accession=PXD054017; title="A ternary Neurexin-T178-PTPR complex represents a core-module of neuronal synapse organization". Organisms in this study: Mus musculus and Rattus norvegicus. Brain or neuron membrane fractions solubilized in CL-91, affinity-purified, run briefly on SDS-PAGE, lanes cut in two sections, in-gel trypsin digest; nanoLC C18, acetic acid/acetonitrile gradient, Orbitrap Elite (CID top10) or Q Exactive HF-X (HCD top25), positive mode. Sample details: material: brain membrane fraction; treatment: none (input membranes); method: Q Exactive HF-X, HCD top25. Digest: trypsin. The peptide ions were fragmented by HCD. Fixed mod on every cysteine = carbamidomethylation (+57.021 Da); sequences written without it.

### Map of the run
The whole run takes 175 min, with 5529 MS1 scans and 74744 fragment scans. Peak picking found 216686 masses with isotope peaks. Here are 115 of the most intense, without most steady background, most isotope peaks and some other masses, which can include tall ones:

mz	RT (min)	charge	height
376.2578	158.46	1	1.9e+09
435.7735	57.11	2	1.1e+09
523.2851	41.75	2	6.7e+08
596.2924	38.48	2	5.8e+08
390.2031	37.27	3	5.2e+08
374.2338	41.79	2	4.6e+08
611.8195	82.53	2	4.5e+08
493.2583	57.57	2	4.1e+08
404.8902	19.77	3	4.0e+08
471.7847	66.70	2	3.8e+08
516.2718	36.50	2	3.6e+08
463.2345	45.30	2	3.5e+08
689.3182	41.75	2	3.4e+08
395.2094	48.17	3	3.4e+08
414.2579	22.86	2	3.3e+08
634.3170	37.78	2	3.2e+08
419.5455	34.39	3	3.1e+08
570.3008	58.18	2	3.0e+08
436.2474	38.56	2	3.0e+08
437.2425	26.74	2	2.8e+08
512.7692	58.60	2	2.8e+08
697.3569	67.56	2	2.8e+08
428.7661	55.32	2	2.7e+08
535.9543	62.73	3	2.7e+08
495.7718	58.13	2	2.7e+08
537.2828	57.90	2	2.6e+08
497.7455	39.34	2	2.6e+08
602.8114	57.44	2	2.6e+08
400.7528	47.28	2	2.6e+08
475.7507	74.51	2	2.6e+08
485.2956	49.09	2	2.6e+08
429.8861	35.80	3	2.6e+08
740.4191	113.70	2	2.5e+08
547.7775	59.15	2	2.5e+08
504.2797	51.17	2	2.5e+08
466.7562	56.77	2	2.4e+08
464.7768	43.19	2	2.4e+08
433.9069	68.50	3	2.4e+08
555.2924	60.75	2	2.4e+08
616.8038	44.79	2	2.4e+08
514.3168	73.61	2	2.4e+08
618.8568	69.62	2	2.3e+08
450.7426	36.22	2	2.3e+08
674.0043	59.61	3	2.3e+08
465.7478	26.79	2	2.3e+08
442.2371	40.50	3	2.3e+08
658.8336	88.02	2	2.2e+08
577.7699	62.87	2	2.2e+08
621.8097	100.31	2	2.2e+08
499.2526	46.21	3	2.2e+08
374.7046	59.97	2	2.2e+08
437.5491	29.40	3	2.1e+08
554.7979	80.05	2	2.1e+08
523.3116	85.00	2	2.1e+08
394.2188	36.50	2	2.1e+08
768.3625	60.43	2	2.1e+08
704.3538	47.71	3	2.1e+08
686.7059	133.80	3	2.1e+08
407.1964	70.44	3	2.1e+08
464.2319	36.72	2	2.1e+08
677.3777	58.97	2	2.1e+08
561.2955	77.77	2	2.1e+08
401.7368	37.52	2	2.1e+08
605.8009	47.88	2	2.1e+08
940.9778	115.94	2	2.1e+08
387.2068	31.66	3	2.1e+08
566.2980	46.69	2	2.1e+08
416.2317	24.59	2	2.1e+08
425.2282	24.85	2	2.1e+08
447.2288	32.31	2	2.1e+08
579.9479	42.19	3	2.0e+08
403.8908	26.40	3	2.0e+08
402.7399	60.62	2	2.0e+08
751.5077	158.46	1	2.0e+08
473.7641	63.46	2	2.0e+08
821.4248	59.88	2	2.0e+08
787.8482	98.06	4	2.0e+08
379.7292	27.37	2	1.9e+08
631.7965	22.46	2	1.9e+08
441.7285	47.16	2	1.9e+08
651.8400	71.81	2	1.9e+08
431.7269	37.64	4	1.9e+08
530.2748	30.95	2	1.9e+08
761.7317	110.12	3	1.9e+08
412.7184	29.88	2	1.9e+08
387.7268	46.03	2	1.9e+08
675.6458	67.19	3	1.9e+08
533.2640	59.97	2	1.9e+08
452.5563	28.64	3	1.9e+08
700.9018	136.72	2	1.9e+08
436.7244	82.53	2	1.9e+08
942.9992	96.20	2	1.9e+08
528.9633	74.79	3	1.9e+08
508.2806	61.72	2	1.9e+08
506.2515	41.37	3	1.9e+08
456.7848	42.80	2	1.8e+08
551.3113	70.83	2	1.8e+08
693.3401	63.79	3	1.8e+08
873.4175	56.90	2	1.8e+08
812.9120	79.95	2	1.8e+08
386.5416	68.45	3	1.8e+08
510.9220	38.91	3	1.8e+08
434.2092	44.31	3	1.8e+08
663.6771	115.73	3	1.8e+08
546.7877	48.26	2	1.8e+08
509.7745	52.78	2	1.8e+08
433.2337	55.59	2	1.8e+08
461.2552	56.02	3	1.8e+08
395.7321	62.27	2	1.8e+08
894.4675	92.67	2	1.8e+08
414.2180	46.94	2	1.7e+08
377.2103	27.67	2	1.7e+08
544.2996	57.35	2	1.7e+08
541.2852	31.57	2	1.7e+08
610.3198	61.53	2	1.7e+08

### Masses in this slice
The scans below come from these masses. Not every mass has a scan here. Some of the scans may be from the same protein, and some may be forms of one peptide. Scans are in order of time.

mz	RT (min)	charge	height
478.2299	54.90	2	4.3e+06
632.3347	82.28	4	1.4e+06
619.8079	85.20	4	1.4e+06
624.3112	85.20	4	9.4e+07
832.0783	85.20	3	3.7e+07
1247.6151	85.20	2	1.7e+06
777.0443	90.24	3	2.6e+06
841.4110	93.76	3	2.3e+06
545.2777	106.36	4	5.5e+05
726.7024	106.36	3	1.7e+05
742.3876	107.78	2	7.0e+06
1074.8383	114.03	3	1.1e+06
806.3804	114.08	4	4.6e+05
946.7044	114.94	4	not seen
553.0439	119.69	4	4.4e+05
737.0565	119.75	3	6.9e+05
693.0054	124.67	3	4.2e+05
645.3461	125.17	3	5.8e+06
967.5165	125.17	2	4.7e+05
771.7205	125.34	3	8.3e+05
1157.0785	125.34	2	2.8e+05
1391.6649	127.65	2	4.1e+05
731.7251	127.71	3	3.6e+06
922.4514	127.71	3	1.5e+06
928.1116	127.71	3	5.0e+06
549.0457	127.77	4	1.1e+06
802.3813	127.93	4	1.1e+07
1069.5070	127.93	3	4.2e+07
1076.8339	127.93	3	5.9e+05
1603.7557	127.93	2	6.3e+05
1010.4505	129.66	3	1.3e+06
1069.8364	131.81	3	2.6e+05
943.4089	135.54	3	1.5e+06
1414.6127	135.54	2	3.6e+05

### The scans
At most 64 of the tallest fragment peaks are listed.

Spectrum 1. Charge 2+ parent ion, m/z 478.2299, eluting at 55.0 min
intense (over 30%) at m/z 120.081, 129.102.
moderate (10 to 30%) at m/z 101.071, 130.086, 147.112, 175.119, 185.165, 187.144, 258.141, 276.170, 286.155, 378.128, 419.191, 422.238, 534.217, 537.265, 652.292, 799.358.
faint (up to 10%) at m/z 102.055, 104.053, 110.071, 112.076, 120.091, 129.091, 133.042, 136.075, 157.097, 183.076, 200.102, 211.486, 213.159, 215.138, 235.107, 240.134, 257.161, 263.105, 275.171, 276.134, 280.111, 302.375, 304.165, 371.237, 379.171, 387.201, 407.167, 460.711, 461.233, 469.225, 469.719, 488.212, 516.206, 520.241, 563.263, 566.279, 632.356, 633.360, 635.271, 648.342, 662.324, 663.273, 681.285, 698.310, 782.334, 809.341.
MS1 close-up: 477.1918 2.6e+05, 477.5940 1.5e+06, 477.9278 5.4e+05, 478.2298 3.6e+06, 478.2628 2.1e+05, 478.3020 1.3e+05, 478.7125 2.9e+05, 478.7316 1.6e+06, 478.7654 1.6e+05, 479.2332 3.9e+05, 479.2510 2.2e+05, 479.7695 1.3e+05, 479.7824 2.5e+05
Shortlist:
1. (fo)-KFDDFQK (fairly high, 90%)
Protein: Spectrin alpha chain, non-erythrocytic 1 (Sptan1, P16546)
Assignments: 147.112 y1 +K, 275.171 y2 +Q, 422.238 y3 +F, 537.265 y4 +D, 652.292 y5 +D, 799.358 y6 +F, 157.097 b1 +(fo)-K, 304.165 b2 +F, 419.191 b3 +D, 534.217 b4 +D, 681.285 b5 +F, 809.341 b6 +Q, 130.086 y1-NH3, 257.161 y2-H2O, 258.141 y2-NH3, 520.241 y4-NH3, 635.271 y5-NH3, 782.334 y6-NH3, 286.155 b2-H2O, 516.206 b4-H2O, 663.273 b5-H2O, 129.102 a1, 276.170 a2, 469.225 precursor-H2O^2+, 469.719 precursor-NH3^2+, 235.107 int FD-CO, 263.105 int FD, 276.134 int FQ, 378.128 int FDD, 101.071 imm Q, 120.081 imm F

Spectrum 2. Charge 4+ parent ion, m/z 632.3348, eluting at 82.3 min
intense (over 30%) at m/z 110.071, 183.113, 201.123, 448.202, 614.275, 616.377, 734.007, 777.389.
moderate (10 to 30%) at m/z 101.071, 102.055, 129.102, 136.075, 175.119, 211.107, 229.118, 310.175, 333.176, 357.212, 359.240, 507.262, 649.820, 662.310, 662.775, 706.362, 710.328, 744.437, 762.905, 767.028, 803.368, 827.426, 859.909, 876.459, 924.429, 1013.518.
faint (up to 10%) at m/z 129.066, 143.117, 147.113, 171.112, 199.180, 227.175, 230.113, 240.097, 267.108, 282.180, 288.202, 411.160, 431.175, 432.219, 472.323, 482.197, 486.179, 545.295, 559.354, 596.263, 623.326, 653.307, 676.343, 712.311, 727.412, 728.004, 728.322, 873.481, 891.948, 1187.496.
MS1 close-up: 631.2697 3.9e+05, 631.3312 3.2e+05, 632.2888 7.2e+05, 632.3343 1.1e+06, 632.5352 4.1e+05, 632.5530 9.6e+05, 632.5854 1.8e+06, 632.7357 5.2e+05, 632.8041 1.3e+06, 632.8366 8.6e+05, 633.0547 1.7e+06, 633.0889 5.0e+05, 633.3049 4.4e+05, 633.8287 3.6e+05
Shortlist:
1. KLDPAQSASREN(deam)LLEEQGSIALR (medium, 65%)
2. KLDPAQ(deam)SASRENLLEEQGSIALR (very low, 25%)
Protein: Spectrin alpha chain, non-erythrocytic 1 (Sptan1, P16546)
Assignments (first sequence): 175.119 y1 +R, 288.202 y2 +L, 359.240 y3 +A, 472.323 y4 +I, 559.354 y5 +S, 616.377 y6 +G, 744.437 y7 +Q, 873.481 y8 +E, 357.212 b3 +KLD, 649.820 b12^2+, 706.362 b13^2+ +L, 762.905 b14^2+ +L, 827.426 b15^2+ +E, 891.948 b16^2+ +E, 727.412 y7-NH3, 101.071 imm Q, 102.055 imm E

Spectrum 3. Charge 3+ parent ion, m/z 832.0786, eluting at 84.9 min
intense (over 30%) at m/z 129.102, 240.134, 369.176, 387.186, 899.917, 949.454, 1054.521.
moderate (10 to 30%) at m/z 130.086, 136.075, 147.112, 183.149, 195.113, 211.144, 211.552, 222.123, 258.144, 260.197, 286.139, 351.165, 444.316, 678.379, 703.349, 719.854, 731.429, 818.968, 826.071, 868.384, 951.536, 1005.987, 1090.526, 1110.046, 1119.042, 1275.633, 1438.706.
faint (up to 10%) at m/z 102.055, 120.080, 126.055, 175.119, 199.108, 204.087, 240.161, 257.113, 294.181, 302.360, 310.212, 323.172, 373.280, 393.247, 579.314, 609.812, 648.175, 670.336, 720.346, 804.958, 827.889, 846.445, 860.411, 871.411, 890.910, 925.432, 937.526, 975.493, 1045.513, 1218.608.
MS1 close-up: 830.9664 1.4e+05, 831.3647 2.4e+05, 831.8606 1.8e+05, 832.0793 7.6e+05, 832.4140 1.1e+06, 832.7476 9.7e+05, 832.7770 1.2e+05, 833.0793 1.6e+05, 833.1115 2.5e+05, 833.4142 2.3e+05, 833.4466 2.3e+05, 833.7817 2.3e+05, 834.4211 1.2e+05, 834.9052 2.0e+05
Shortlist:
1. EKEPIVGSTDYGKDEDSAEALLK (high, 99%)
Protein: Spectrin alpha chain, non-erythrocytic 1 (Sptan1, P16546)
Assignments: 147.112 y1 +K, 260.197 y2 +L, 373.280 y3 +L, 444.316 y4 +A, 731.429 y7 +SAE, 846.445 y8 +D, 975.493 y9 +E, 1090.526 y10 +D, 1218.608 y11 +K, 609.812 y11^2+, 1275.633 y12 +G, 1438.706 y13 +Y, 719.854 y13^2+, 827.889 y15^2+ +TD, 871.411 y16^2+ +S, 899.917 y17^2+ +G, 949.454 y18^2+ +V, 1005.987 y19^2+ +I, 1054.521 y20^2+ +P, 703.349 y20^3+, 1119.042 y21^2+ +E, 258.144 b2 +EK, 387.186 b3 +E, 129.102 y1-H2O, 130.086 y1-NH3, 890.910 y17-H2O^2+, 1045.513 y20-H2O^2+, 1110.046 y21-H2O^2+, 240.134 b2-H2O, 369.176 b3-H2O, 579.314 b5-H2O, 678.379 b6-H2O, 102.055 a1, 826.071 precursor-H2O^3+, 183.149 int PI-CO, 211.144 int PI, 310.212 int PIV, 136.075 imm Y, 720.346 y13^2+ iso1

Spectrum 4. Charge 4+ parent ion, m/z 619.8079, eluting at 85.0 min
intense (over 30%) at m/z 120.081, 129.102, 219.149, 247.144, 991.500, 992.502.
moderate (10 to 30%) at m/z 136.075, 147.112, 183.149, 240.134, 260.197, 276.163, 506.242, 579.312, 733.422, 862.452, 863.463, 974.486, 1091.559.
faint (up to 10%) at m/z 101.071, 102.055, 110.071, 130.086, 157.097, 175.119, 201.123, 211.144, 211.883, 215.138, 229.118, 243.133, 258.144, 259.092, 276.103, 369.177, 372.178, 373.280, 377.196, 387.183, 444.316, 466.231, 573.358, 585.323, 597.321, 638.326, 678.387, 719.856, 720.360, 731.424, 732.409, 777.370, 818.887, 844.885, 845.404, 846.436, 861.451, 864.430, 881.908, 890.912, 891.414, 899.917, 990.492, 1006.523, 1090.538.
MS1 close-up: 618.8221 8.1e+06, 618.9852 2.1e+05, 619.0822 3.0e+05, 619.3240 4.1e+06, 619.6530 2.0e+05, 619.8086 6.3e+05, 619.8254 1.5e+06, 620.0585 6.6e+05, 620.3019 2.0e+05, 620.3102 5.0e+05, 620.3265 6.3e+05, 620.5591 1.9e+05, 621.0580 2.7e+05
Relative to scan 3, this peptide measures about 18.01 Da lighter. Recurring here: that scan's b3, y1, y2, y3, y4, y7, y10 and y13^2+. Shifted by that mass, divided by the ion's charge: that scan's y15^2+ to 818.887, y17^2+ to 890.912.
Shortlist:
1. EKEPIVGST(-h2o)DYGKDEDSAEALLK (medium, 65%)
2. EKEPIVGS(-h2o)TDYGKDEDSAEALLK (very low, 10%)
3. EKEPIVGSTD(-h2o)YGKDEDSAEALLK (very low, 10%)
Protein: Spectrin alpha chain, non-erythrocytic 1 (Sptan1, P16546)
Assignments (first sequence): 147.112 y1 +K, 260.197 y2 +L, 373.280 y3 +L, 444.316 y4 +A, 573.358 y5 +E, 731.424 y7 +SA, 1090.538 y10 +DED, 638.326 y12^2+ +GK, 719.856 y13^2+ +Y, 777.370 y14^2+ +D, 818.887 y15^2+ +T(-h2o), 890.912 y17^2+ +GS, 258.144 b2 +EK, 387.183 b3 +E, 597.321 b5 +PI, 129.102 y1-H2O, 130.086 y1-NH3, 881.908 y17-H2O^2+, 240.134 b2-H2O, 369.177 b3-H2O, 466.231 b4-H2O, 579.312 b5-H2O, 678.387 b6-H2O, 102.055 a1, 136.075 imm Y, 720.360 y13^2+ iso1, 891.414 y17^2+ iso1, 1091.559 y10 iso1

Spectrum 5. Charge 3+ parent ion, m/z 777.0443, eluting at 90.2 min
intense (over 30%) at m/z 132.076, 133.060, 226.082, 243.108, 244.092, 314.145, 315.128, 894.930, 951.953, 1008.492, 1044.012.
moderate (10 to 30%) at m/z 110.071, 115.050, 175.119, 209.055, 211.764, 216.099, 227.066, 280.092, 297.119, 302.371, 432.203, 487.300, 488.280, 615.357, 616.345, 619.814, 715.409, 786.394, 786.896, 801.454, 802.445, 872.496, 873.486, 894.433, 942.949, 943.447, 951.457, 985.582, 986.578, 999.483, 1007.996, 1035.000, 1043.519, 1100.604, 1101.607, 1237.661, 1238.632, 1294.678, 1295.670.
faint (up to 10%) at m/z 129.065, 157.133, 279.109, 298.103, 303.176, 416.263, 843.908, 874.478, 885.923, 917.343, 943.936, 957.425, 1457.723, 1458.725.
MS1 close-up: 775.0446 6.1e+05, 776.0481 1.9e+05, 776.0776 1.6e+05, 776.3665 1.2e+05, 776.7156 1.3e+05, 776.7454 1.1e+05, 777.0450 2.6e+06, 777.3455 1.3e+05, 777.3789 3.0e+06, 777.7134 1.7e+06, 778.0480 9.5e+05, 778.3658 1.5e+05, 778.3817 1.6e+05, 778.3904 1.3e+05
Shortlist:
1. NQALN(deam)TDNYGHDLASVQALQR (low, 45%)
2. N(deam)QALNTDNYGHDLASVQALQR (very low, 30%)
3. NQ(deam)ALNTDNYGHDLASVQALQR (very low, 15%)
Protein: Spectrin alpha chain, non-erythrocytic 1 (Sptan1, P16546)
Assignments (first sequence): 175.119 y1 +R, 303.176 y2 +Q, 416.263 y3 +L, 487.300 y4 +A, 615.357 y5 +Q, 801.454 y7 +SV, 872.496 y8 +A, 985.582 y9 +L, 1100.604 y10 +D, 1237.661 y11 +H, 1294.678 y12 +G, 1457.723 y13 +Y, 786.394 y14^2+ +N, 843.908 y15^2+ +D, 894.433 y16^2+ +T, 951.953 y17^2+ +N(deam), 1008.492 y18^2+ +L, 1044.012 y19^2+ +A, 243.108 b2 +NQ, 314.145 b3 +A, 957.425 b18^2+, 885.923 y16-NH3^2+, 942.949 y17-H2O^2+, 943.447 y17-NH3^2+, 999.483 y18-H2O^2+, 1035.000 y19-H2O^2+, 226.082 b2-NH3, 297.119 b3-NH3, 110.071 imm H, 786.896 y14^2+ iso1, 802.445 y7 iso1, 894.930 y16^2+ iso1, 943.936 y17-NH3^2+ iso1, 986.578 y9 iso1, 1101.607 y10 iso1, 1295.670 y12 iso1, 1458.725 y13 iso1

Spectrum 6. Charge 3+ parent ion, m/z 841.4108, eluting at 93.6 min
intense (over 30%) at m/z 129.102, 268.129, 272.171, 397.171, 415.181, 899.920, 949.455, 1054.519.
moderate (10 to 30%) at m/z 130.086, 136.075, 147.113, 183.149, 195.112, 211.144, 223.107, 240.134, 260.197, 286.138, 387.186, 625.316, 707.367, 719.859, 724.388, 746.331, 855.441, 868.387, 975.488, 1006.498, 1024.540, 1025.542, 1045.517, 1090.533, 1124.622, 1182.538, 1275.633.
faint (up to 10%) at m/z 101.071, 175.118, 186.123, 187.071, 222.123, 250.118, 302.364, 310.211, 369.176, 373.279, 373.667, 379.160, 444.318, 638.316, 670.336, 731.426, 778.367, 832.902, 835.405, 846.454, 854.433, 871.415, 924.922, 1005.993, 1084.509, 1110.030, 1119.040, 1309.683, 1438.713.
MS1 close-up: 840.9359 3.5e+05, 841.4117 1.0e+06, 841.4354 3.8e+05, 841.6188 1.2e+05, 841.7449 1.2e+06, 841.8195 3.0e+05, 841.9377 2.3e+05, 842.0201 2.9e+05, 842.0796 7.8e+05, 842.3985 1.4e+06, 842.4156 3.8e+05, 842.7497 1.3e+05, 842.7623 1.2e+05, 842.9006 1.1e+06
Compared with scan 3, the neutral mass is about 28.00 Da heavier. Recurring here: that scan's y13, y13^2+, y16^2+, y17^2+, y18^2+, y19^2+, y20^2+ and y21^2+. Moved by the same mass: scan 3's b2 to 286.138, b3 to 415.181.
Shortlist:
1. (fo)-EKEPIVGSTDYGKDEDSAEALLK (fairly high, 85%)
2. EK(fo)EPIVGSTDYGKDEDSAEALLK (very low, 5%)
Protein: Spectrin alpha chain, non-erythrocytic 1 (Sptan1, P16546)
Assignments (first sequence): 147.113 y1 +K, 260.197 y2 +L, 373.279 y3 +L, 444.318 y4 +A, 731.426 y7 +SAE, 846.454 y8 +D, 975.488 y9 +E, 1090.533 y10 +D, 1275.633 y12 +GK, 638.316 y12^2+, 1438.713 y13 +Y, 719.859 y13^2+, 871.415 y16^2+ +STD, 899.920 y17^2+ +G, 949.455 y18^2+ +V, 1005.993 y19^2+ +I, 1054.519 y20^2+ +P, 1119.040 y21^2+ +E, 286.138 b2 +(fo)-EK, 415.181 b3 +E, 625.316 b5 +PI, 724.388 b6 +V, 1084.509 b10, 129.102 y1-H2O, 130.086 y1-NH3, 1045.517 y20-H2O^2+, 1110.030 y21-H2O^2+, 268.129 b2-H2O, 397.171 b3-H2O, 707.367 b6-NH3, 387.186 a3, 835.405 precursor-H2O^3+, 183.149 int PI-CO, 186.123 int GK, 211.144 int PI, 310.211 int PIV, 136.075 imm Y, 1006.498 y19^2+ iso1

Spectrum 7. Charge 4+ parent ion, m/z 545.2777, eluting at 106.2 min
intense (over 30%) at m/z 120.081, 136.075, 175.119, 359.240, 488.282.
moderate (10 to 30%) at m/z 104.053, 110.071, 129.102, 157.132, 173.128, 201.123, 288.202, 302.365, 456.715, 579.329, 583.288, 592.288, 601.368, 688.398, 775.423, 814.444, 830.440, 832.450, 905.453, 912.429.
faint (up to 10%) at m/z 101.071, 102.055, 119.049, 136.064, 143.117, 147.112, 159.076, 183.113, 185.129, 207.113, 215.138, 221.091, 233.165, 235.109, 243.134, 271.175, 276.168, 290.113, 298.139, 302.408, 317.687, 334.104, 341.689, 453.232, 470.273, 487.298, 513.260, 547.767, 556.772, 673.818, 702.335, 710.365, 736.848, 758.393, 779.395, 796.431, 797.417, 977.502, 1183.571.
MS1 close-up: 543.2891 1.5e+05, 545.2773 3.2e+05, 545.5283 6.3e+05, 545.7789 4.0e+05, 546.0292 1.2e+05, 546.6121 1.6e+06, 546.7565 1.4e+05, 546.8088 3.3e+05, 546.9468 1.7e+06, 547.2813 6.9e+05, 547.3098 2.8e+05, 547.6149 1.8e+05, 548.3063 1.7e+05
Shortlist:
1. KHEALMSDLSAYGSSIQ(deam)ALR (high, 98%)
Protein: Spectrin alpha chain, non-erythrocytic 1 (Sptan1, P16546)
Assignments: 175.119 y1 +R, 288.202 y2 +L, 359.240 y3 +A, 488.282 y4 +Q(deam), 601.368 y5 +I, 688.398 y6 +S, 775.423 y7 +S, 832.450 y8 +G, 579.329 b5, 710.365 b6 +M, 912.429 b8 +SD, 456.715 b8^2+, 513.260 b9^2+ +L, 556.772 b10^2+ +S, 1183.571 b11 +A, 592.288 b11^2+, 673.818 b12^2+ +Y, 702.335 b13^2+ +G, 271.175 y2-NH3, 470.273 y4-H2O, 758.393 y7-NH3, 814.444 y8-H2O, 977.502 y9-H2O, 779.395 b7-H2O, 547.767 b10-H2O^2+, 583.288 b11-H2O^2+, 736.848 b14-H2O^2+, 157.132 int AL-CO, 159.076 int SA, 173.128 int LS-CO, 183.113 int LS-H2O, 185.129 int AL, 201.123 int LS, 207.113 int AY-CO, 215.138 int IQ(deam)-CO, 221.091 int YG, 235.109 int AY, 243.134 int IQ(deam), 334.104 int MSD, 102.055 imm E, 104.053 imm M, 110.071 imm H, 136.075 imm Y

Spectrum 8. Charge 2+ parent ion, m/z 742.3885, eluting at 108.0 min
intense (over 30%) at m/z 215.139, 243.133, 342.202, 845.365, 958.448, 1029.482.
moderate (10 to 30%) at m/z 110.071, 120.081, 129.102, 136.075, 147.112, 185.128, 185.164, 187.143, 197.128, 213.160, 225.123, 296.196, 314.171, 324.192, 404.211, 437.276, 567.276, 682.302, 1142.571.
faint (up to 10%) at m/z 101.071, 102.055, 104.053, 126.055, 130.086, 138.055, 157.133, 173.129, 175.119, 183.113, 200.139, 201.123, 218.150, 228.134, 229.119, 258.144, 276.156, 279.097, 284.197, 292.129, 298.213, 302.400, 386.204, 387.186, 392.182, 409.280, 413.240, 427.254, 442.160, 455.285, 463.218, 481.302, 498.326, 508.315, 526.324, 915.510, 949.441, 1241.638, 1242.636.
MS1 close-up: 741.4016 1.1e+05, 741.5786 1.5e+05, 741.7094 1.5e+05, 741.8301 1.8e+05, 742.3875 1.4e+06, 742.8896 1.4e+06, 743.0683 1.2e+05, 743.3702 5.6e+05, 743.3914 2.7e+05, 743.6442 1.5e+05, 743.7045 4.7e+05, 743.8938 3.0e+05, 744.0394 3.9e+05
Shortlist:
1. ELVLALYDYQEK (high, 99%)
Protein: Spectrin alpha chain, non-erythrocytic 1 (Sptan1, P16546)
Assignments: 147.112 y1 +K, 276.156 y2 +E, 404.211 y3 +Q, 567.276 y4 +Y, 682.302 y5 +D, 845.365 y6 +Y, 958.448 y7 +L, 1029.482 y8 +A, 1142.571 y9 +L, 1241.638 y10 +V, 243.133 b2 +EL, 342.202 b3 +V, 455.285 b4 +L, 526.324 b5 +A, 129.102 y1-H2O, 130.086 y1-NH3, 258.144 y2-H2O, 386.204 y3-H2O, 387.186 y3-NH3, 225.123 b2-H2O, 324.192 b3-H2O, 437.276 b4-H2O, 508.315 b5-H2O, 102.055 a1, 215.139 a2, 498.326 a5, 157.133 int LA-CO, 185.128 int LA, 185.164 int LV-CO, 213.160 int LV, 279.097 int YD, 284.197 int VLA, 292.129 int YQ, 298.213 int LAL, 392.182 int LYD, 442.160 int YDY, 463.218 int ALYD, 101.071 imm Q, 136.075 imm Y, 1242.636 y10 iso1

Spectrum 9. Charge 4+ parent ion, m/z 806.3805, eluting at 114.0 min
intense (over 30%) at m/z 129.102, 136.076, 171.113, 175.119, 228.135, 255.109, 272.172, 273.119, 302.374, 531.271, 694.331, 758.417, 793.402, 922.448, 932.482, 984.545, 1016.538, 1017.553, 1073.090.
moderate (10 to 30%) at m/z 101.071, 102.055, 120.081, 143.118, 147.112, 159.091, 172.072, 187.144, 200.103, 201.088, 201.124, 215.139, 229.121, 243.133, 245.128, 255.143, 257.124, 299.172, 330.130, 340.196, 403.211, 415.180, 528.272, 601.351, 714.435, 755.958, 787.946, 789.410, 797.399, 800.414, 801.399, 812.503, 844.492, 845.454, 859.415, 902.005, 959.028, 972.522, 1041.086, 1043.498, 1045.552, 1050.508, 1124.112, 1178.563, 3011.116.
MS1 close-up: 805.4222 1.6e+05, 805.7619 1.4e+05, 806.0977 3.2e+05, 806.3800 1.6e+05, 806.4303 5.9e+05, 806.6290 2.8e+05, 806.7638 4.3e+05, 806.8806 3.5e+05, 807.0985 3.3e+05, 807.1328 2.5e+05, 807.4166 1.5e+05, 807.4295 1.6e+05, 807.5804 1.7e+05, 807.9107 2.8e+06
Shortlist:
1. VAEDLESEGLM(ox)AEEVQAVQQQEVYGAMPR (fairly high, 90%)
Protein: Spectrin alpha chain, non-erythrocytic 1 (Sptan1, P16546)
Assignments: 175.119 y1 +R, 272.172 y2 +P, 403.211 y3 +M, 531.271 y5 +GA, 694.331 y6 +Y, 793.402 y7 +V, 922.448 y8 +E, 1050.508 y9 +Q, 1178.563 y10 +Q, 171.113 b2 +VA, 415.180 b4 +ED, 528.272 b5 +L, 1043.498 b10, 255.143 y2-NH3, 143.118 a2, 299.172 int VQA, 330.130 int AEE, 101.071 imm Q, 102.055 imm E, 136.076 imm Y

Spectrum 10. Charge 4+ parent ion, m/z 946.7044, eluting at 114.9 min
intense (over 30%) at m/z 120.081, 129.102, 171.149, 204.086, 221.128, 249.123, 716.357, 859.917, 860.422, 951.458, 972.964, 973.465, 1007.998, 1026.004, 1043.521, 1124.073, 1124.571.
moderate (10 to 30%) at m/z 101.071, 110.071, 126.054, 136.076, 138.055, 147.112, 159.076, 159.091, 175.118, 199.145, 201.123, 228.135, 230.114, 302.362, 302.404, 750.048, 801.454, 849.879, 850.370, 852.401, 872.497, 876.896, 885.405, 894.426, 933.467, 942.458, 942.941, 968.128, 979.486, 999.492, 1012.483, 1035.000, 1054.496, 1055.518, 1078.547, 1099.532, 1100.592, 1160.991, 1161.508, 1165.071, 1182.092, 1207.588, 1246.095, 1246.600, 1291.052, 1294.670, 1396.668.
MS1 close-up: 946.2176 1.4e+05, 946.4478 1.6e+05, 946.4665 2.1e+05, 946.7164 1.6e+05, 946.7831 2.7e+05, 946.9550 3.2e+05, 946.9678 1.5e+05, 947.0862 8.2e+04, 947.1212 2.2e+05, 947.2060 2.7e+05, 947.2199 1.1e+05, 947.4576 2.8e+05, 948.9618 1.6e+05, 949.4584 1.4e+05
Shortlist: unassigned

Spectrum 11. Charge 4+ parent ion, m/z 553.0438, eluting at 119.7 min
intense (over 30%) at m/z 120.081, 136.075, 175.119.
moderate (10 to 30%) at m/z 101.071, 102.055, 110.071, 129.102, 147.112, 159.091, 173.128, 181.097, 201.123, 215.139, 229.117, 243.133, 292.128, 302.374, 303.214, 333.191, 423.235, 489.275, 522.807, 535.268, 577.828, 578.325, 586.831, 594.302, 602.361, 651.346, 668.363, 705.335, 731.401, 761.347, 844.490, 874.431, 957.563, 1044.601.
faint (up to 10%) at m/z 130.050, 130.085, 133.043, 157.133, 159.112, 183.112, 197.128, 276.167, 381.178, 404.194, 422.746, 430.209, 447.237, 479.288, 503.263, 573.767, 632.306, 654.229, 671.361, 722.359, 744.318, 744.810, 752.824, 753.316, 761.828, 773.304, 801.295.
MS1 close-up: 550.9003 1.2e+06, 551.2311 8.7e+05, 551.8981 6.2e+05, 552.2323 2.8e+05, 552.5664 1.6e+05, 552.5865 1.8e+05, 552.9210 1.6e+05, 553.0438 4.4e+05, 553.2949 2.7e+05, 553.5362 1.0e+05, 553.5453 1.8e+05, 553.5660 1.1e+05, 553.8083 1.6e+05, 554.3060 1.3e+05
Shortlist:
1. M(ox)KQVEELYQSLLELGEKR (high, 99%)
Protein: Spectrin alpha chain, non-erythrocytic 1 (Sptan1, P16546)
Assignments: 175.119 y1 +R, 303.214 y2 +K, 489.275 y4 +GE, 602.361 y5 +L, 731.401 y6 +E, 844.490 y7 +L, 422.746 y7^2+, 957.563 y8 +L, 479.288 y8^2+, 1044.601 y9 +S, 522.807 y9^2+, 586.831 y10^2+ +Q, 668.363 y11^2+ +Y, 404.194 b3 +M(ox)KQ, 503.263 b4 +V, 632.306 b5 +E, 761.347 b6 +E, 381.178 b6^2+, 874.431 b7 +L, 577.828 y10-H2O^2+, 578.325 y10-NH3^2+, 243.133 b4-H2O^2+, 744.318 b6-NH3, 173.128 int SL-CO, 183.112 int SL-H2O, 201.123 int SL, 229.117 int VE, 292.128 int YQ, 101.071 imm Q, 102.055 imm E, 136.075 imm Y

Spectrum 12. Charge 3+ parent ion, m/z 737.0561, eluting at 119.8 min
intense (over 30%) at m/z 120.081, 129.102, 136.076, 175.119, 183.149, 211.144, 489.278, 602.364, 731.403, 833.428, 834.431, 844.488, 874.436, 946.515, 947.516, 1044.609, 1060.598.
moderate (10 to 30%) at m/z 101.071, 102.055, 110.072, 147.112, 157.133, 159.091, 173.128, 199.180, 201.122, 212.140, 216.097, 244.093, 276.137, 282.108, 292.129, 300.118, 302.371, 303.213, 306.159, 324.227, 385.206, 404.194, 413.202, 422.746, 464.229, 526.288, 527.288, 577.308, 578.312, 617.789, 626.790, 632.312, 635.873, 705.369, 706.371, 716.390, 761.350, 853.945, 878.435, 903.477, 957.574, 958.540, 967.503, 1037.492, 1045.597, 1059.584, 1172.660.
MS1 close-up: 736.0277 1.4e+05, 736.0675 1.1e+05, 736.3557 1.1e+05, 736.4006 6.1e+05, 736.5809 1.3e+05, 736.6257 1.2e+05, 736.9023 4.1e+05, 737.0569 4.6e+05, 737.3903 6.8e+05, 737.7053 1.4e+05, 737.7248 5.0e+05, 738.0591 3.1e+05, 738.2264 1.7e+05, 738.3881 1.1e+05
Same neutral mass as scan 11, at another charge and at about the same time. The peaks in common include scan 11's y2, y4, y5, y6, y7, y7^2+, y8 and y9.
Shortlist:
1. M(ox)KQVEELYQSLLELGEKR (high, 99%)
Protein: Spectrin alpha chain, non-erythrocytic 1 (Sptan1, P16546)
Assignments: 175.119 y1 +R, 303.213 y2 +K, 489.278 y4 +GE, 602.364 y5 +L, 731.403 y6 +E, 844.488 y7 +L, 422.746 y7^2+, 957.574 y8 +L, 1044.609 y9 +S, 1172.660 y10 +Q, 853.945 y14^2+, 903.477 y15^2+ +V, 967.503 y16^2+ +Q, 276.137 b2 +M(ox)K, 404.194 b3 +Q, 632.312 b5 +VE, 761.350 b6 +E, 874.436 b7 +L, 1037.492 b8 +Y, 626.790 b10^2+ +QS, 578.312 y10-NH3^2+, 716.390 y12-NH3^2+, 212.140 b2-CH4SO, 617.789 b10-H2O^2+, 173.128 int SL-CO, 201.122 int SL, 216.097 int QS, 292.129 int YQ, 101.071 imm Q, 102.055 imm E, 136.076 imm Y, 1045.597 y9 iso1
Likely interfering peptide: DSPLLLQQISAMR/2 at m/z 736.40, with 300.118 b3, 306.159 y2, 413.202 b4, 464.229 y4, 526.288 b5, 577.308 y5, 705.369 y6, 833.428 y7, 946.515 y8, 1059.584 y9

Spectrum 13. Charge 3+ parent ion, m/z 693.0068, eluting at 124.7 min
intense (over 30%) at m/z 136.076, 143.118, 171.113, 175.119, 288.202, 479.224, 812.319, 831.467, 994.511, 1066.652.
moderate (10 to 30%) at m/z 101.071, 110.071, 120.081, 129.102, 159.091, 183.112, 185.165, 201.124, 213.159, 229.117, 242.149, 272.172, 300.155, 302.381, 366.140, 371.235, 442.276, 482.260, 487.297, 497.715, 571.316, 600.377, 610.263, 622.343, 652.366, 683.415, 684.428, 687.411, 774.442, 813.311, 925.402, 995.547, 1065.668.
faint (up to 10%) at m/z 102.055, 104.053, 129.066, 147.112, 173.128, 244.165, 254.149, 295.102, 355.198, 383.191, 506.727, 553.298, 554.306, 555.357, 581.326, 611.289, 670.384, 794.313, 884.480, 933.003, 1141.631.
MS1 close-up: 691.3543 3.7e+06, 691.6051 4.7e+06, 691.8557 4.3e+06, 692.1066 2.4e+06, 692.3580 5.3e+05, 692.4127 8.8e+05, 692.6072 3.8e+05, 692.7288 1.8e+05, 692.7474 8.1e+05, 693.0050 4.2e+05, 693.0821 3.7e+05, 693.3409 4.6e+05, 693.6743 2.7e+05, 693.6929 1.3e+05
Shortlist:
1. (fo)-HEALMSDLSAYGSSIQALR (fairly high, 85%)
Protein: Spectrin alpha chain, non-erythrocytic 1 (Sptan1, P16546)
Assignments: 175.119 y1 +R, 288.202 y2 +L, 487.297 y4 +QA, 600.377 y5 +I, 687.411 y6 +S, 774.442 y7 +S, 831.467 y8 +G, 295.102 b2 +(fo)-HE, 366.140 b3 +A, 479.224 b4 +L, 610.263 b5 +M, 812.319 b7 +SD, 925.402 b8 +L, 506.727 b9^2+ +S, 670.384 y6-NH3, 794.313 b7-H2O, 497.715 b9-H2O^2+, 173.128 int LS-CO, 183.112 int LS-H2O, 201.124 int LS, 229.117 int DL, 242.149 int IQ, 101.071 imm Q, 102.055 imm E, 104.053 imm M, 110.071 imm H, 136.076 imm Y, 813.311 b7 iso1

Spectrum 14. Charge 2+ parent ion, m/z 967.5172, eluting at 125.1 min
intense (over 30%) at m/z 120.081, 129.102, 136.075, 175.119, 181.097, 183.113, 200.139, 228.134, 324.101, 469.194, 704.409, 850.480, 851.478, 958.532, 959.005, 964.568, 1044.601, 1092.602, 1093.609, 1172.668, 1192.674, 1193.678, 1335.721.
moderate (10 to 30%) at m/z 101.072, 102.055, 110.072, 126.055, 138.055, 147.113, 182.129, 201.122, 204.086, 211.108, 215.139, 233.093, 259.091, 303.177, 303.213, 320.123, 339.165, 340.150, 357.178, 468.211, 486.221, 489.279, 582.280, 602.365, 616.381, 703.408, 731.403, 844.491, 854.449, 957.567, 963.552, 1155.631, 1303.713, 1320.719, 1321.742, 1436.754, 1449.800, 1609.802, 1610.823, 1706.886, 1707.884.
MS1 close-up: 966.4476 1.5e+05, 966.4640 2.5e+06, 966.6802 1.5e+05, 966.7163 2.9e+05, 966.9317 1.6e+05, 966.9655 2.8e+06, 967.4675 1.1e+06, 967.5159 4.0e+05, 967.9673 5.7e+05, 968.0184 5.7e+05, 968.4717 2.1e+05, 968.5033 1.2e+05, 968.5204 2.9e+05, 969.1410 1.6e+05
Compared with scan 11, this peptide measures about 275.13 Da lighter. Recurring here: that scan's y1, y2, y4, y5, y6, y7, y8 and y9. Moved by the same mass: scan 11's b4 to 228.134 (b2 here), b5 to 357.178 (b3 here), b6 to 486.221 (b4 here).
Shortlist:
1. QVEELYQSLLELGEKR (high, 99%)
Protein: Spectrin alpha chain, non-erythrocytic 1 (Sptan1, P16546)
Assignments: 175.119 y1 +R, 303.213 y2 +K, 489.279 y4 +GE, 602.365 y5 +L, 731.403 y6 +E, 844.491 y7 +L, 957.567 y8 +L, 1044.601 y9 +S, 1172.668 y10 +Q, 1335.721 y11 +Y, 1706.886 y14 +EEL, 228.134 b2 +QV, 357.178 b3 +E, 486.221 b4 +E, 1155.631 y10-NH3, 211.108 b2-NH3, 339.165 b3-H2O, 340.150 b3-NH3, 468.211 b4-H2O, 469.194 b4-NH3, 582.280 b5-NH3, 101.072 a1, 200.139 a2, 959.005 precursor-NH3^2+, 183.113 int SL-H2O, 201.122 int SL, 259.091 int EE, 102.055 imm E, 136.075 imm Y, 1707.884 y14 iso1
Likely interfering peptide: YCSSDQVEIFSSLLQR/2 at m/z 966.46, with 303.177 y2, 324.101 b2, 616.381 y5, 703.408 y6, 850.480 y7, 963.552 y8, 1092.602 y9

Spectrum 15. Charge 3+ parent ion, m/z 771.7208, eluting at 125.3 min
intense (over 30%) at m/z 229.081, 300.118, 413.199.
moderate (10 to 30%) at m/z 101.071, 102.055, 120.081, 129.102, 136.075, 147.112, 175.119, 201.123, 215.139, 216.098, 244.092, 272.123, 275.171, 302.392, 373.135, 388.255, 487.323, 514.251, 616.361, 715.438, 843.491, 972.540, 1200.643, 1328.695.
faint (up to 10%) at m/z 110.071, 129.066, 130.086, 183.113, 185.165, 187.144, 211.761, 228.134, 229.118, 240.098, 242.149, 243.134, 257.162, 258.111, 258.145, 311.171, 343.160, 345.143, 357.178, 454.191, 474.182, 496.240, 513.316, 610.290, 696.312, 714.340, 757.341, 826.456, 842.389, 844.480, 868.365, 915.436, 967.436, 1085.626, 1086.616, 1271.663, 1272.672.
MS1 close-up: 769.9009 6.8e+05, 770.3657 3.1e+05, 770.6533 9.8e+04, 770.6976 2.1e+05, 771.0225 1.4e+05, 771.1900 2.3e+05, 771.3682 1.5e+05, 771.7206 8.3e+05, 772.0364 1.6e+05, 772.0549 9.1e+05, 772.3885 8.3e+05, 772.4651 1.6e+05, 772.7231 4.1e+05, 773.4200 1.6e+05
Shortlist:
1. (fo)-EAALTNEEVGADLEQVEVLQK (fairly high, 90%)
Protein: Spectrin alpha chain, non-erythrocytic 1 (Sptan1, P16546)
Assignments: 147.112 y1 +K, 275.171 y2 +Q, 388.255 y3 +L, 487.323 y4 +V, 616.361 y5 +E, 715.438 y6 +V, 843.491 y7 +Q, 972.540 y8 +E, 1085.626 y9 +L, 1200.643 y10 +D, 1271.663 y11 +A, 1328.695 y12 +G, 229.081 b2 +(fo)-EA, 300.118 b3 +A, 413.199 b4 +L, 514.251 b5 +T, 757.341 b7 +NE, 129.102 y1-H2O, 130.086 y1-NH3, 257.162 y2-H2O, 258.145 y2-NH3, 826.456 y7-NH3, 496.240 b5-H2O, 610.290 b6-H2O, 868.365 b8-H2O, 967.436 b9-H2O, 272.123 a3, 129.066 int GA, 187.144 int LT-CO, 201.123 int EV-CO, 215.139 int LT, 216.098 int TN, 228.134 int QV, 229.118 int EV, 240.098 int EQ-H2O, 242.149 int LQ, 243.134 int LE, 244.092 int NE, 258.111 int EQ, 343.160 int VGAD, 345.143 int TNE, 357.178 int EQV, 373.135 int NEE, 474.182 int TNEE, 101.071 imm Q, 102.055 imm E, 844.480 y7 iso1, 1086.616 y9 iso1, 1272.672 y11 iso1

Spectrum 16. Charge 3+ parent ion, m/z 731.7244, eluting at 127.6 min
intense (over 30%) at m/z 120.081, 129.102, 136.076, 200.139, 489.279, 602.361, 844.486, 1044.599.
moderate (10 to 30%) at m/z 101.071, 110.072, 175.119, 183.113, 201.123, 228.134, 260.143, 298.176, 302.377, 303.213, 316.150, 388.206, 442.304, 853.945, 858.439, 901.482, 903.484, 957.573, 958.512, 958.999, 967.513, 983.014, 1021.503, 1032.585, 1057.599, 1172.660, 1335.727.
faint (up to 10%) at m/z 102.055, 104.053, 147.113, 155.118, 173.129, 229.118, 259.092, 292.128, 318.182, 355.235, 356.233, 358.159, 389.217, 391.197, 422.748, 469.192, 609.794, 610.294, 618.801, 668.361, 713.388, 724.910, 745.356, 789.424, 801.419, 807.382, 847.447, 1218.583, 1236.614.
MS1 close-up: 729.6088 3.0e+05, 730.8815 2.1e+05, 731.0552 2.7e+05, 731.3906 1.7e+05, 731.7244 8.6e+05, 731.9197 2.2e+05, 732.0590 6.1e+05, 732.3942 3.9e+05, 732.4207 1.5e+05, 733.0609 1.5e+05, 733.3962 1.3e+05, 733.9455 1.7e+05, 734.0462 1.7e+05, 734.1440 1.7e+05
Relative to scan 11, this peptide measures about 15.99 Da lighter. Recurring here: scan 11's y2, y4, y5, y7, y7^2+, y8, y9 and y11^2+. Moved by the same mass: that scan's b3 to 388.206, b6 to 745.356, b7 to 858.439.
Shortlist:
1. MKQVEELYQSLLELGEKR (high, 99%)
Protein: Spectrin alpha chain, non-erythrocytic 1 (Sptan1, P16546)
Assignments: 175.119 y1 +R, 303.213 y2 +K, 489.279 y4 +GE, 602.361 y5 +L, 844.486 y7 +LE, 422.748 y7^2+, 957.573 y8 +L, 1044.599 y9 +S, 1172.660 y10 +Q, 1335.727 y11 +Y, 668.361 y11^2+, 724.910 y12^2+ +L, 789.424 y13^2+ +E, 853.945 y14^2+ +E, 903.484 y15^2+ +V, 967.513 y16^2+ +Q, 260.143 b2 +MK, 388.206 b3 +Q, 745.356 b6 +VEE, 858.439 b7 +L, 1021.503 b8 +Y, 618.801 b10^2+ +QS, 713.388 y6-H2O, 958.512 y16-H2O^2+, 958.999 y16-NH3^2+, 1218.583 b10-H2O, 609.794 b10-H2O^2+, 610.294 b10-NH3^2+, 173.129 int SL-CO, 183.113 int SL-H2O, 200.139 int QV-CO, 201.123 int SL, 228.134 int QV, 229.118 int VE, 259.092 int EE, 292.128 int YQ, 356.233 int KQV, 358.159 int VEE, 101.071 imm Q, 102.055 imm E, 104.053 imm M, 136.076 imm Y, 389.217 b3 iso1

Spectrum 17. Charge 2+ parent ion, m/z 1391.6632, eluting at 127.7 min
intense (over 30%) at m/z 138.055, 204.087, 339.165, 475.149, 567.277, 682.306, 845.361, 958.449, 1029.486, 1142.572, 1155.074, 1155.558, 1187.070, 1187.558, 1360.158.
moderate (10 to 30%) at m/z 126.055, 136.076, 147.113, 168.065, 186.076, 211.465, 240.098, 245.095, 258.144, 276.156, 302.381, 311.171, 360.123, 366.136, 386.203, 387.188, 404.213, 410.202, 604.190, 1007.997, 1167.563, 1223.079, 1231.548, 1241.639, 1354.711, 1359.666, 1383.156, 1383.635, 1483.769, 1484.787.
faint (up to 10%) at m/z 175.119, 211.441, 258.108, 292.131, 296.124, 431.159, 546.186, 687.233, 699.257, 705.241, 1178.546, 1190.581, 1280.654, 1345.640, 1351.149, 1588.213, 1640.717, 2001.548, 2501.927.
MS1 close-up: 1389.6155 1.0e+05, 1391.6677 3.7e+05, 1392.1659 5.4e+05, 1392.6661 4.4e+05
Compared with scan 8, the neutral mass is about 1298.55 Da heavier. Shared peaks include scan 8's y3, y4, y5, y6, y7, y8, y9 and y10.
Shortlist:
1. (pyro)-QQVAPM(ox)DDETGKELVLALYDYQEK (high, 99%)
Protein: Spectrin alpha chain, non-erythrocytic 1 (Sptan1, P16546)
Assignments: 147.113 y1 +K, 276.156 y2 +E, 404.213 y3 +Q, 567.277 y4 +Y, 682.306 y5 +D, 845.361 y6 +Y, 958.449 y7 +L, 1029.486 y8 +A, 1142.572 y9 +L, 1241.639 y10 +V, 1354.711 y11 +L, 1483.769 y12 +E, 1187.070 y20^2+, 240.098 b2 +(pyro)-QQ, 339.165 b3 +V, 410.202 b4 +A, 258.144 y2-H2O, 386.203 y3-H2O, 387.188 y3-NH3, 1155.074 y20-CH4SO^2+, 1178.546 y20-NH3^2+, 311.171 a3, 1359.666 precursor-CH4SO^2+, 1383.156 precursor-NH3^2+, 245.095 int PM(ox), 258.108 int QE, 292.131 int YQ, 360.123 int PM(ox)D, 431.159 int APM(ox)D, 475.149 int PM(ox)DD, 604.190 int PM(ox)DDE, 705.241 int PM(ox)DDET, 136.076 imm Y, 1155.558 y20-CH4SO^2+ iso1, 1187.558 y20^2+ iso1, 1383.635 precursor-NH3^2+ iso1, 1484.787 y12 iso1

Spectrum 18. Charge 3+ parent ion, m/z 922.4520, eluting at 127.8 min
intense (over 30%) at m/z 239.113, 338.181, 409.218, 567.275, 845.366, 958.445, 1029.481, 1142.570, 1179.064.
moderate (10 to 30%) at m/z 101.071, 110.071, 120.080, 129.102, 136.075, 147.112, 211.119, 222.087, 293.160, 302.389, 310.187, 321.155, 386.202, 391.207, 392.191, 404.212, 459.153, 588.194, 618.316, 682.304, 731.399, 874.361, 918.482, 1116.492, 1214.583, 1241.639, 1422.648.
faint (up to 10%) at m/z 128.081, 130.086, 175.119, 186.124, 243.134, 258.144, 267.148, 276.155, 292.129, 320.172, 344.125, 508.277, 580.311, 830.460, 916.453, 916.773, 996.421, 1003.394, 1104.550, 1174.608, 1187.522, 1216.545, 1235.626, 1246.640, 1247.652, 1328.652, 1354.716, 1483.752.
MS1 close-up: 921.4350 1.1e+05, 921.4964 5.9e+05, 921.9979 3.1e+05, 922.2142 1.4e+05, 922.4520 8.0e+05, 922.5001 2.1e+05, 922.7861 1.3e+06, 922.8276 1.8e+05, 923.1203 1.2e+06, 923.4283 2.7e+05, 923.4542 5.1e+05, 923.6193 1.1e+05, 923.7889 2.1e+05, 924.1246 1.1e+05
Shortlist: no confident match

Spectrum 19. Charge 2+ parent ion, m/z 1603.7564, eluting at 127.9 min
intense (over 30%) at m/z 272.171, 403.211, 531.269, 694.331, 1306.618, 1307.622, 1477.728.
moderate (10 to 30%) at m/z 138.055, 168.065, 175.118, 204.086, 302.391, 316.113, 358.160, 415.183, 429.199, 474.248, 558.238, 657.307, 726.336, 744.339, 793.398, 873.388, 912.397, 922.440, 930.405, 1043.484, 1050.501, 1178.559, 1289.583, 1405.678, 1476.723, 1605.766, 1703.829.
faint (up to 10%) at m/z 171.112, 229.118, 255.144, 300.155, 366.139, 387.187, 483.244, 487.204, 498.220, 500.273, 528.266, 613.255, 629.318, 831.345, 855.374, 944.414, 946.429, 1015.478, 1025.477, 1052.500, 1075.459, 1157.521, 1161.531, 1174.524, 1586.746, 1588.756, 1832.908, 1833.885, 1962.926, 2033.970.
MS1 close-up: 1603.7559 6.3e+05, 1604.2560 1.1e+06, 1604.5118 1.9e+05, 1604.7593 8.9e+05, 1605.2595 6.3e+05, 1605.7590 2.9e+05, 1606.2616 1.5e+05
Relative to scan 9, the neutral mass is about 15.99 Da lighter. Shared peaks include scan 9's y2, y3, y5, y6, y7, y8, y9 and y10.
Shortlist:
1. VAEDLESEGLMAEEVQAVQQQEVYGAMPR (high, 99%)
Protein: Spectrin alpha chain, non-erythrocytic 1 (Sptan1, P16546)
Assignments: 175.118 y1 +R, 272.171 y2 +P, 403.211 y3 +M, 474.248 y4 +A, 531.269 y5 +G, 694.331 y6 +Y, 793.398 y7 +V, 922.440 y8 +E, 1050.501 y9 +Q, 1178.559 y10 +Q, 1306.618 y11 +Q, 1405.678 y12 +V, 1476.723 y13 +A, 171.112 b2 +VA, 300.155 b3 +E, 415.183 b4 +D, 528.266 b5 +L, 657.307 b6 +E, 744.339 b7 +S, 873.388 b8 +E, 930.405 b9 +G, 1043.484 b10 +L, 1174.524 b11 +M, 255.144 y2-NH3, 1161.531 y10-NH3, 1289.583 y11-NH3, 855.374 b8-H2O, 912.397 b9-H2O, 1025.477 b10-H2O, 387.187 a4, 500.273 a5, 629.318 a6, 1015.478 a10, 229.118 int DL, 316.113 int AED, 358.160 int EDL, 429.199 int AEDL, 487.204 int EDLE, 1307.622 y11 iso1, 1477.728 y13 iso1

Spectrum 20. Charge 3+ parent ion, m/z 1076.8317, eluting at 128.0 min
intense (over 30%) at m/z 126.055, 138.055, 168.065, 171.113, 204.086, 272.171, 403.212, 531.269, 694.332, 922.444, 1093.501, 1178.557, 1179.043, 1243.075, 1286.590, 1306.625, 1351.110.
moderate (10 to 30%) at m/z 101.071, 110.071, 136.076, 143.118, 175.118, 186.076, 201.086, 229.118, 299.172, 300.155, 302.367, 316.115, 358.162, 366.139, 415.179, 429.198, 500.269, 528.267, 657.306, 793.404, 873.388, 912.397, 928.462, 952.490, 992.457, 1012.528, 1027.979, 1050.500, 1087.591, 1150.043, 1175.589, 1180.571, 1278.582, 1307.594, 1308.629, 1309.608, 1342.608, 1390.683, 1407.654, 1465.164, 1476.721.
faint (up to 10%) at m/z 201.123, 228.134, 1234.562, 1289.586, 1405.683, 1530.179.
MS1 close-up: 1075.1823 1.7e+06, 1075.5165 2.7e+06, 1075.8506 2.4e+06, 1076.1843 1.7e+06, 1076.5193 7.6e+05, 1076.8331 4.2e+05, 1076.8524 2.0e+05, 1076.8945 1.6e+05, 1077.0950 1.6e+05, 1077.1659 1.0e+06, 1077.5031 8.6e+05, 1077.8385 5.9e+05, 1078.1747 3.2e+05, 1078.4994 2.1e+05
Relative to scan 19, the neutral mass is about 21.98 Da heavier. Recurring here: scan 19's y6, y7, y8, y9, y10, y11, y12 and y13.
Shortlist:
1. VAEDLESEGLMAEEVQAVQQQEVYGAMPR and a sodium ion in place of a proton (+21.982 Da), position not fixed by the fragments (fairly high, 90%)
Protein: Spectrin alpha chain, non-erythrocytic 1 (Sptan1, P16546)
Assignments: 175.118 y1 +R, 272.171 y2 +P, 403.212 y3 +M, 531.269 y5 +GA, 694.332 y6 +Y, 793.404 y7 +V, 922.444 y8 +E, 1050.500 y9 +Q, 1178.557 y10 +Q, 1306.625 y11 +Q, 1405.683 y12 +V, 1476.721 y13 +A, 992.457 y17^2+, 1027.979 y18^2+ +A, 1093.501 y19^2+ +M, 1150.043 y20^2+ +L, 1243.075 y22^2+ +EG, 1286.590 y23^2+ +S, 1351.110 y24^2+ +E, 1407.654 y25^2+ +L, 1465.164 y26^2+ +D, 171.113 b2 +VA, 300.155 b3 +E, 415.179 b4 +D, 528.267 b5 +L, 657.306 b6 +E, 873.388 b8 +SE, 1289.586 y11-NH3, 1234.562 y22-NH3^2+, 1342.608 y24-NH3^2+, 912.397 b9-H2O, 143.118 a2, 500.269 a5, 201.086 int AE, 201.123 int DL-CO, 228.134 int VQ, 229.118 int DL, 299.172 int VQA, 316.115 int AED, 358.162 int EDL, 429.198 int AEDL, 101.071 imm Q, 136.076 imm Y

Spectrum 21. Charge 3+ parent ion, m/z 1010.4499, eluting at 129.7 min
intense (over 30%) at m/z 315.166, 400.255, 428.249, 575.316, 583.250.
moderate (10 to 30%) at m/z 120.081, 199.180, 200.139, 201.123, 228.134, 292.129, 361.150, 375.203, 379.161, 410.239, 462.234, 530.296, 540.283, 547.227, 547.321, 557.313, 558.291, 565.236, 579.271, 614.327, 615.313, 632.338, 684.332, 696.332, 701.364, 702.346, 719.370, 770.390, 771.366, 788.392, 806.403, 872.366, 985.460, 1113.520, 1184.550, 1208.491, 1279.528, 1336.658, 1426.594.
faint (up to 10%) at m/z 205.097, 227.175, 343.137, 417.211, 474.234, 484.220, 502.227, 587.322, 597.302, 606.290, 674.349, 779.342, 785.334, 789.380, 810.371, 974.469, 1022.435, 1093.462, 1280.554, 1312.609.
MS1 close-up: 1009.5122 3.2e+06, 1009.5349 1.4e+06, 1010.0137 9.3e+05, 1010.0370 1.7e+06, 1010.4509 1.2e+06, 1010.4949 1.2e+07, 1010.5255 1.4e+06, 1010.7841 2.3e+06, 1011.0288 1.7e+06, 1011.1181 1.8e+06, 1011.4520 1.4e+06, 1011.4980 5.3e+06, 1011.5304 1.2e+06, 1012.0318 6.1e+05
Shortlist:
1. (fo)-RQDLEDSLQAQQYFADANEAESWMR (low, 40%)
2. RQDLEDS(fo)LQAQQYFADANEAESWMR (very low, 5%)
Protein: Spectrin alpha chain, non-erythrocytic 1 (Sptan1, P16546), if the peptide is right
Assignments (first sequence): 579.271 y4, 779.342 y6 +AE, 1022.435 y8 +NE, 1093.462 y9 +A, 547.227 y9^2+, 1208.491 y10 +D, 1279.528 y11 +A, 1426.594 y12 +F, 785.334 b6, 872.366 b7 +S, 985.460 b8 +L, 1113.520 b9 +Q, 1184.550 b10 +A, 1312.609 b11 +Q, 484.220 b8-H2O^2+, 120.081 imm F

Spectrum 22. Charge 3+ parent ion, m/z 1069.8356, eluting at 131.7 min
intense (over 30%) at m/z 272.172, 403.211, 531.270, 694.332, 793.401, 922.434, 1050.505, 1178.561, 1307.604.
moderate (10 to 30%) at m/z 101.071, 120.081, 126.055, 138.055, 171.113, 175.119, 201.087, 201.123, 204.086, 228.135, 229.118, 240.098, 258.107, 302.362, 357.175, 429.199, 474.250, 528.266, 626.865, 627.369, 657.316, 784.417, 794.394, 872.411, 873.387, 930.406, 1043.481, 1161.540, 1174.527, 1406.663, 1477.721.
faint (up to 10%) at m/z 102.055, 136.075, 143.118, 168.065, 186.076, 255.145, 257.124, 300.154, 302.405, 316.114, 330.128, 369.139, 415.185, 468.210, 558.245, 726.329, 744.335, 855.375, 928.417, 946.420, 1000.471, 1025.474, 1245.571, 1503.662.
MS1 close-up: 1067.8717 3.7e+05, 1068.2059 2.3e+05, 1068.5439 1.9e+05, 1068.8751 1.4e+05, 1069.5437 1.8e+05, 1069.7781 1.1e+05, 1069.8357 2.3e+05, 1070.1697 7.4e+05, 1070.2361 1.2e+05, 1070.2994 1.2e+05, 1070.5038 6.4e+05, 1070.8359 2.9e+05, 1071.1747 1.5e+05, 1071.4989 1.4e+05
Compared with scan 19, this peptide measures about 0.99 Da heavier. Shared peaks include that scan's y3, y4, y5, y6, y7, y8, y9 and y10. Moved by the same mass: scan 19's y11 to 1307.604, y12 to 1406.663, y13 to 1477.721.
Shortlist:
1. VAEDLESEGLMAEEVQAVQ(deam)QQEVYGAMPR (fairly high, 90%)
Protein: Spectrin alpha chain, non-erythrocytic 1 (Sptan1, P16546)
Assignments: 175.119 y1 +R, 272.172 y2 +P, 403.211 y3 +M, 474.250 y4 +A, 531.270 y5 +G, 694.332 y6 +Y, 793.401 y7 +V, 922.434 y8 +E, 1050.505 y9 +Q, 1178.561 y10 +Q, 1307.604 y11 +Q(deam), 1406.663 y12 +V, 1477.721 y13 +A, 171.113 b2 +VA, 300.154 b3 +E, 415.185 b4 +D, 528.266 b5 +L, 657.316 b6 +E, 744.335 b7 +S, 873.387 b8 +E, 930.406 b9 +G, 1043.481 b10 +L, 1174.527 b11 +M, 1245.571 b12 +A, 1503.662 b14 +EE, 255.145 y2-NH3, 229.118 y4-NH3^2+, 1161.540 y10-NH3, 726.329 b7-H2O, 855.375 b8-H2O, 1025.474 b10-H2O, 143.118 a2, 201.087 int AE, 228.135 int VQ, 257.124 int QQ, 258.107 int Q(deam)Q, 316.114 int AED, 330.128 int AEE, 357.175 int EVQ, 429.199 int AEDL, 101.071 imm Q, 102.055 imm E, 136.075 imm Y, 794.394 y7 iso1

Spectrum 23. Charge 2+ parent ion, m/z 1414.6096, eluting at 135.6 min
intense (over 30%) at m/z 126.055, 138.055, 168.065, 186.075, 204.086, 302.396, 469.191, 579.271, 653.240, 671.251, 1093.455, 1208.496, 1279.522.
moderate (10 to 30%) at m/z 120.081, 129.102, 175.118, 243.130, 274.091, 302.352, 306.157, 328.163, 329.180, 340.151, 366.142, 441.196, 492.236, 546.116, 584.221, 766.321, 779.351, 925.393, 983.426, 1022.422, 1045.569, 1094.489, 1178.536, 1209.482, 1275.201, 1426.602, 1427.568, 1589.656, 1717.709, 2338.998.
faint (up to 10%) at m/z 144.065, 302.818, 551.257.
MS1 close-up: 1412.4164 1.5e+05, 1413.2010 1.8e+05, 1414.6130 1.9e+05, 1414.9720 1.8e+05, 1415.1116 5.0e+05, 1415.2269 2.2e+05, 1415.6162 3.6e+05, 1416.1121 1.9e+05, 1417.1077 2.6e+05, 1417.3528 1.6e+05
Shortlist:
1. (pyro)-QDLEDSLQAQQYFADANEAESWMR (high, 99%)
Protein: Spectrin alpha chain, non-erythrocytic 1 (Sptan1, P16546)
Assignments: 175.118 y1 +R, 306.157 y2 +M, 492.236 y3 +W, 579.271 y4 +S, 779.351 y6 +AE, 1022.422 y8 +NE, 1093.455 y9 +A, 1208.496 y10 +D, 1279.522 y11 +A, 1426.602 y12 +F, 1589.656 y13 +Y, 1717.709 y14 +Q, 340.151 b3 +(pyro)-QDL, 469.191 b4 +E, 584.221 b5 +D, 671.251 b6 +S, 983.426 b9 +LQA, 653.240 b6-H2O, 766.321 b7-H2O, 441.196 a4, 243.130 int LE, 328.163 int QAQ, 329.180 int SLQ, 120.081 imm F, 1209.482 y10 iso1

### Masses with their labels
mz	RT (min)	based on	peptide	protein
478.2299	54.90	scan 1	(fo)-KFDDFQK	Sptan1
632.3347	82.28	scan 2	KLDPAQSASREN(deam)LLEEQGSIALR (site uncertain)	Sptan1
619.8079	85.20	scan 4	EKEPIVGST(-h2o)DYGKDEDSAEALLK (site uncertain)	Sptan1
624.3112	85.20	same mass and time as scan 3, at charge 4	EKEPIVGSTDYGKDEDSAEALLK	Sptan1
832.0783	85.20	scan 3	EKEPIVGSTDYGKDEDSAEALLK	Sptan1
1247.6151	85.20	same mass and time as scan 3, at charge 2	EKEPIVGSTDYGKDEDSAEALLK	Sptan1
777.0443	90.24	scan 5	NQALN(deam)TDNYGHDLASVQALQR (site uncertain)	Sptan1
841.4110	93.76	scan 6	(fo)-EKEPIVGSTDYGKDEDSAEALLK (site uncertain)	Sptan1
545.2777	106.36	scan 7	KHEALMSDLSAYGSSIQ(deam)ALR	Sptan1
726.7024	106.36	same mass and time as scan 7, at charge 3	KHEALMSDLSAYGSSIQ(deam)ALR	Sptan1
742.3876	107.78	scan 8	ELVLALYDYQEK	Sptan1
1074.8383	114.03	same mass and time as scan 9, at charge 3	VAEDLESEGLM(ox)AEEVQAVQQQEVYGAMPR	Sptan1
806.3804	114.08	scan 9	VAEDLESEGLM(ox)AEEVQAVQQQEVYGAMPR	Sptan1
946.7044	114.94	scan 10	unlabelled	-
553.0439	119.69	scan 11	M(ox)KQVEELYQSLLELGEKR	Sptan1
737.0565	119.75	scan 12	M(ox)KQVEELYQSLLELGEKR	Sptan1
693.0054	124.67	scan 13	(fo)-HEALMSDLSAYGSSIQALR	Sptan1
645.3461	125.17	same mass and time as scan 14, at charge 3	QVEELYQSLLELGEKR	Sptan1
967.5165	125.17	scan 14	QVEELYQSLLELGEKR	Sptan1
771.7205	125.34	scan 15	(fo)-EAALTNEEVGADLEQVEVLQK	Sptan1
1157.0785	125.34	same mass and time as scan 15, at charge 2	(fo)-EAALTNEEVGADLEQVEVLQK	Sptan1
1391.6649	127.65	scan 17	(pyro)-QQVAPM(ox)DDETGKELVLALYDYQEK	Sptan1
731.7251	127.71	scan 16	MKQVEELYQSLLELGEKR	Sptan1
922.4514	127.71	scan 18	unlabelled	-
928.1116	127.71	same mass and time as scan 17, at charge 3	(pyro)-QQVAPM(ox)DDETGKELVLALYDYQEK	Sptan1
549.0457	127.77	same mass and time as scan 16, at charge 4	MKQVEELYQSLLELGEKR	Sptan1
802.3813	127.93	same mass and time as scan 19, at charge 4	VAEDLESEGLMAEEVQAVQQQEVYGAMPR	Sptan1
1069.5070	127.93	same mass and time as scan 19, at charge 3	VAEDLESEGLMAEEVQAVQQQEVYGAMPR	Sptan1
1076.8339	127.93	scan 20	VAEDLESEGLMAEEVQAVQQQEVYGAMPR and a sodium ion in place of a proton (+21.982 Da), position not fixed by the fragments	Sptan1
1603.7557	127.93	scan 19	VAEDLESEGLMAEEVQAVQQQEVYGAMPR	Sptan1
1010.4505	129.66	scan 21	(fo)-RQDLEDSLQAQQYFADANEAESWMR (only a guess)	Sptan1, if the peptide is right
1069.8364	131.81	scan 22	VAEDLESEGLMAEEVQAVQ(deam)QQEVYGAMPR	Sptan1
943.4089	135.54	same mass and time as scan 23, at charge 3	(pyro)-QDLEDSLQAQQYFADANEAESWMR	Sptan1
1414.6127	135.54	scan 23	(pyro)-QDLEDSLQAQQYFADANEAESWMR	Sptan1

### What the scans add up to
- Scans 1, 2, 3, 4, 5, 6, 7, 8, 9, 11, 12, 13, 14, 15, 16, 17, 19, 20, 22 and 23: 13 peptides of Spectrin alpha chain, non-erythrocytic 1 (Sptan1, P16546). These scans cover residues 884-950, 958-981, 1023-1045, 1066-1083, 1111-1138, 1153-1181 and 1253-1273 of its 2472 residues. Scan 21 may belong here too.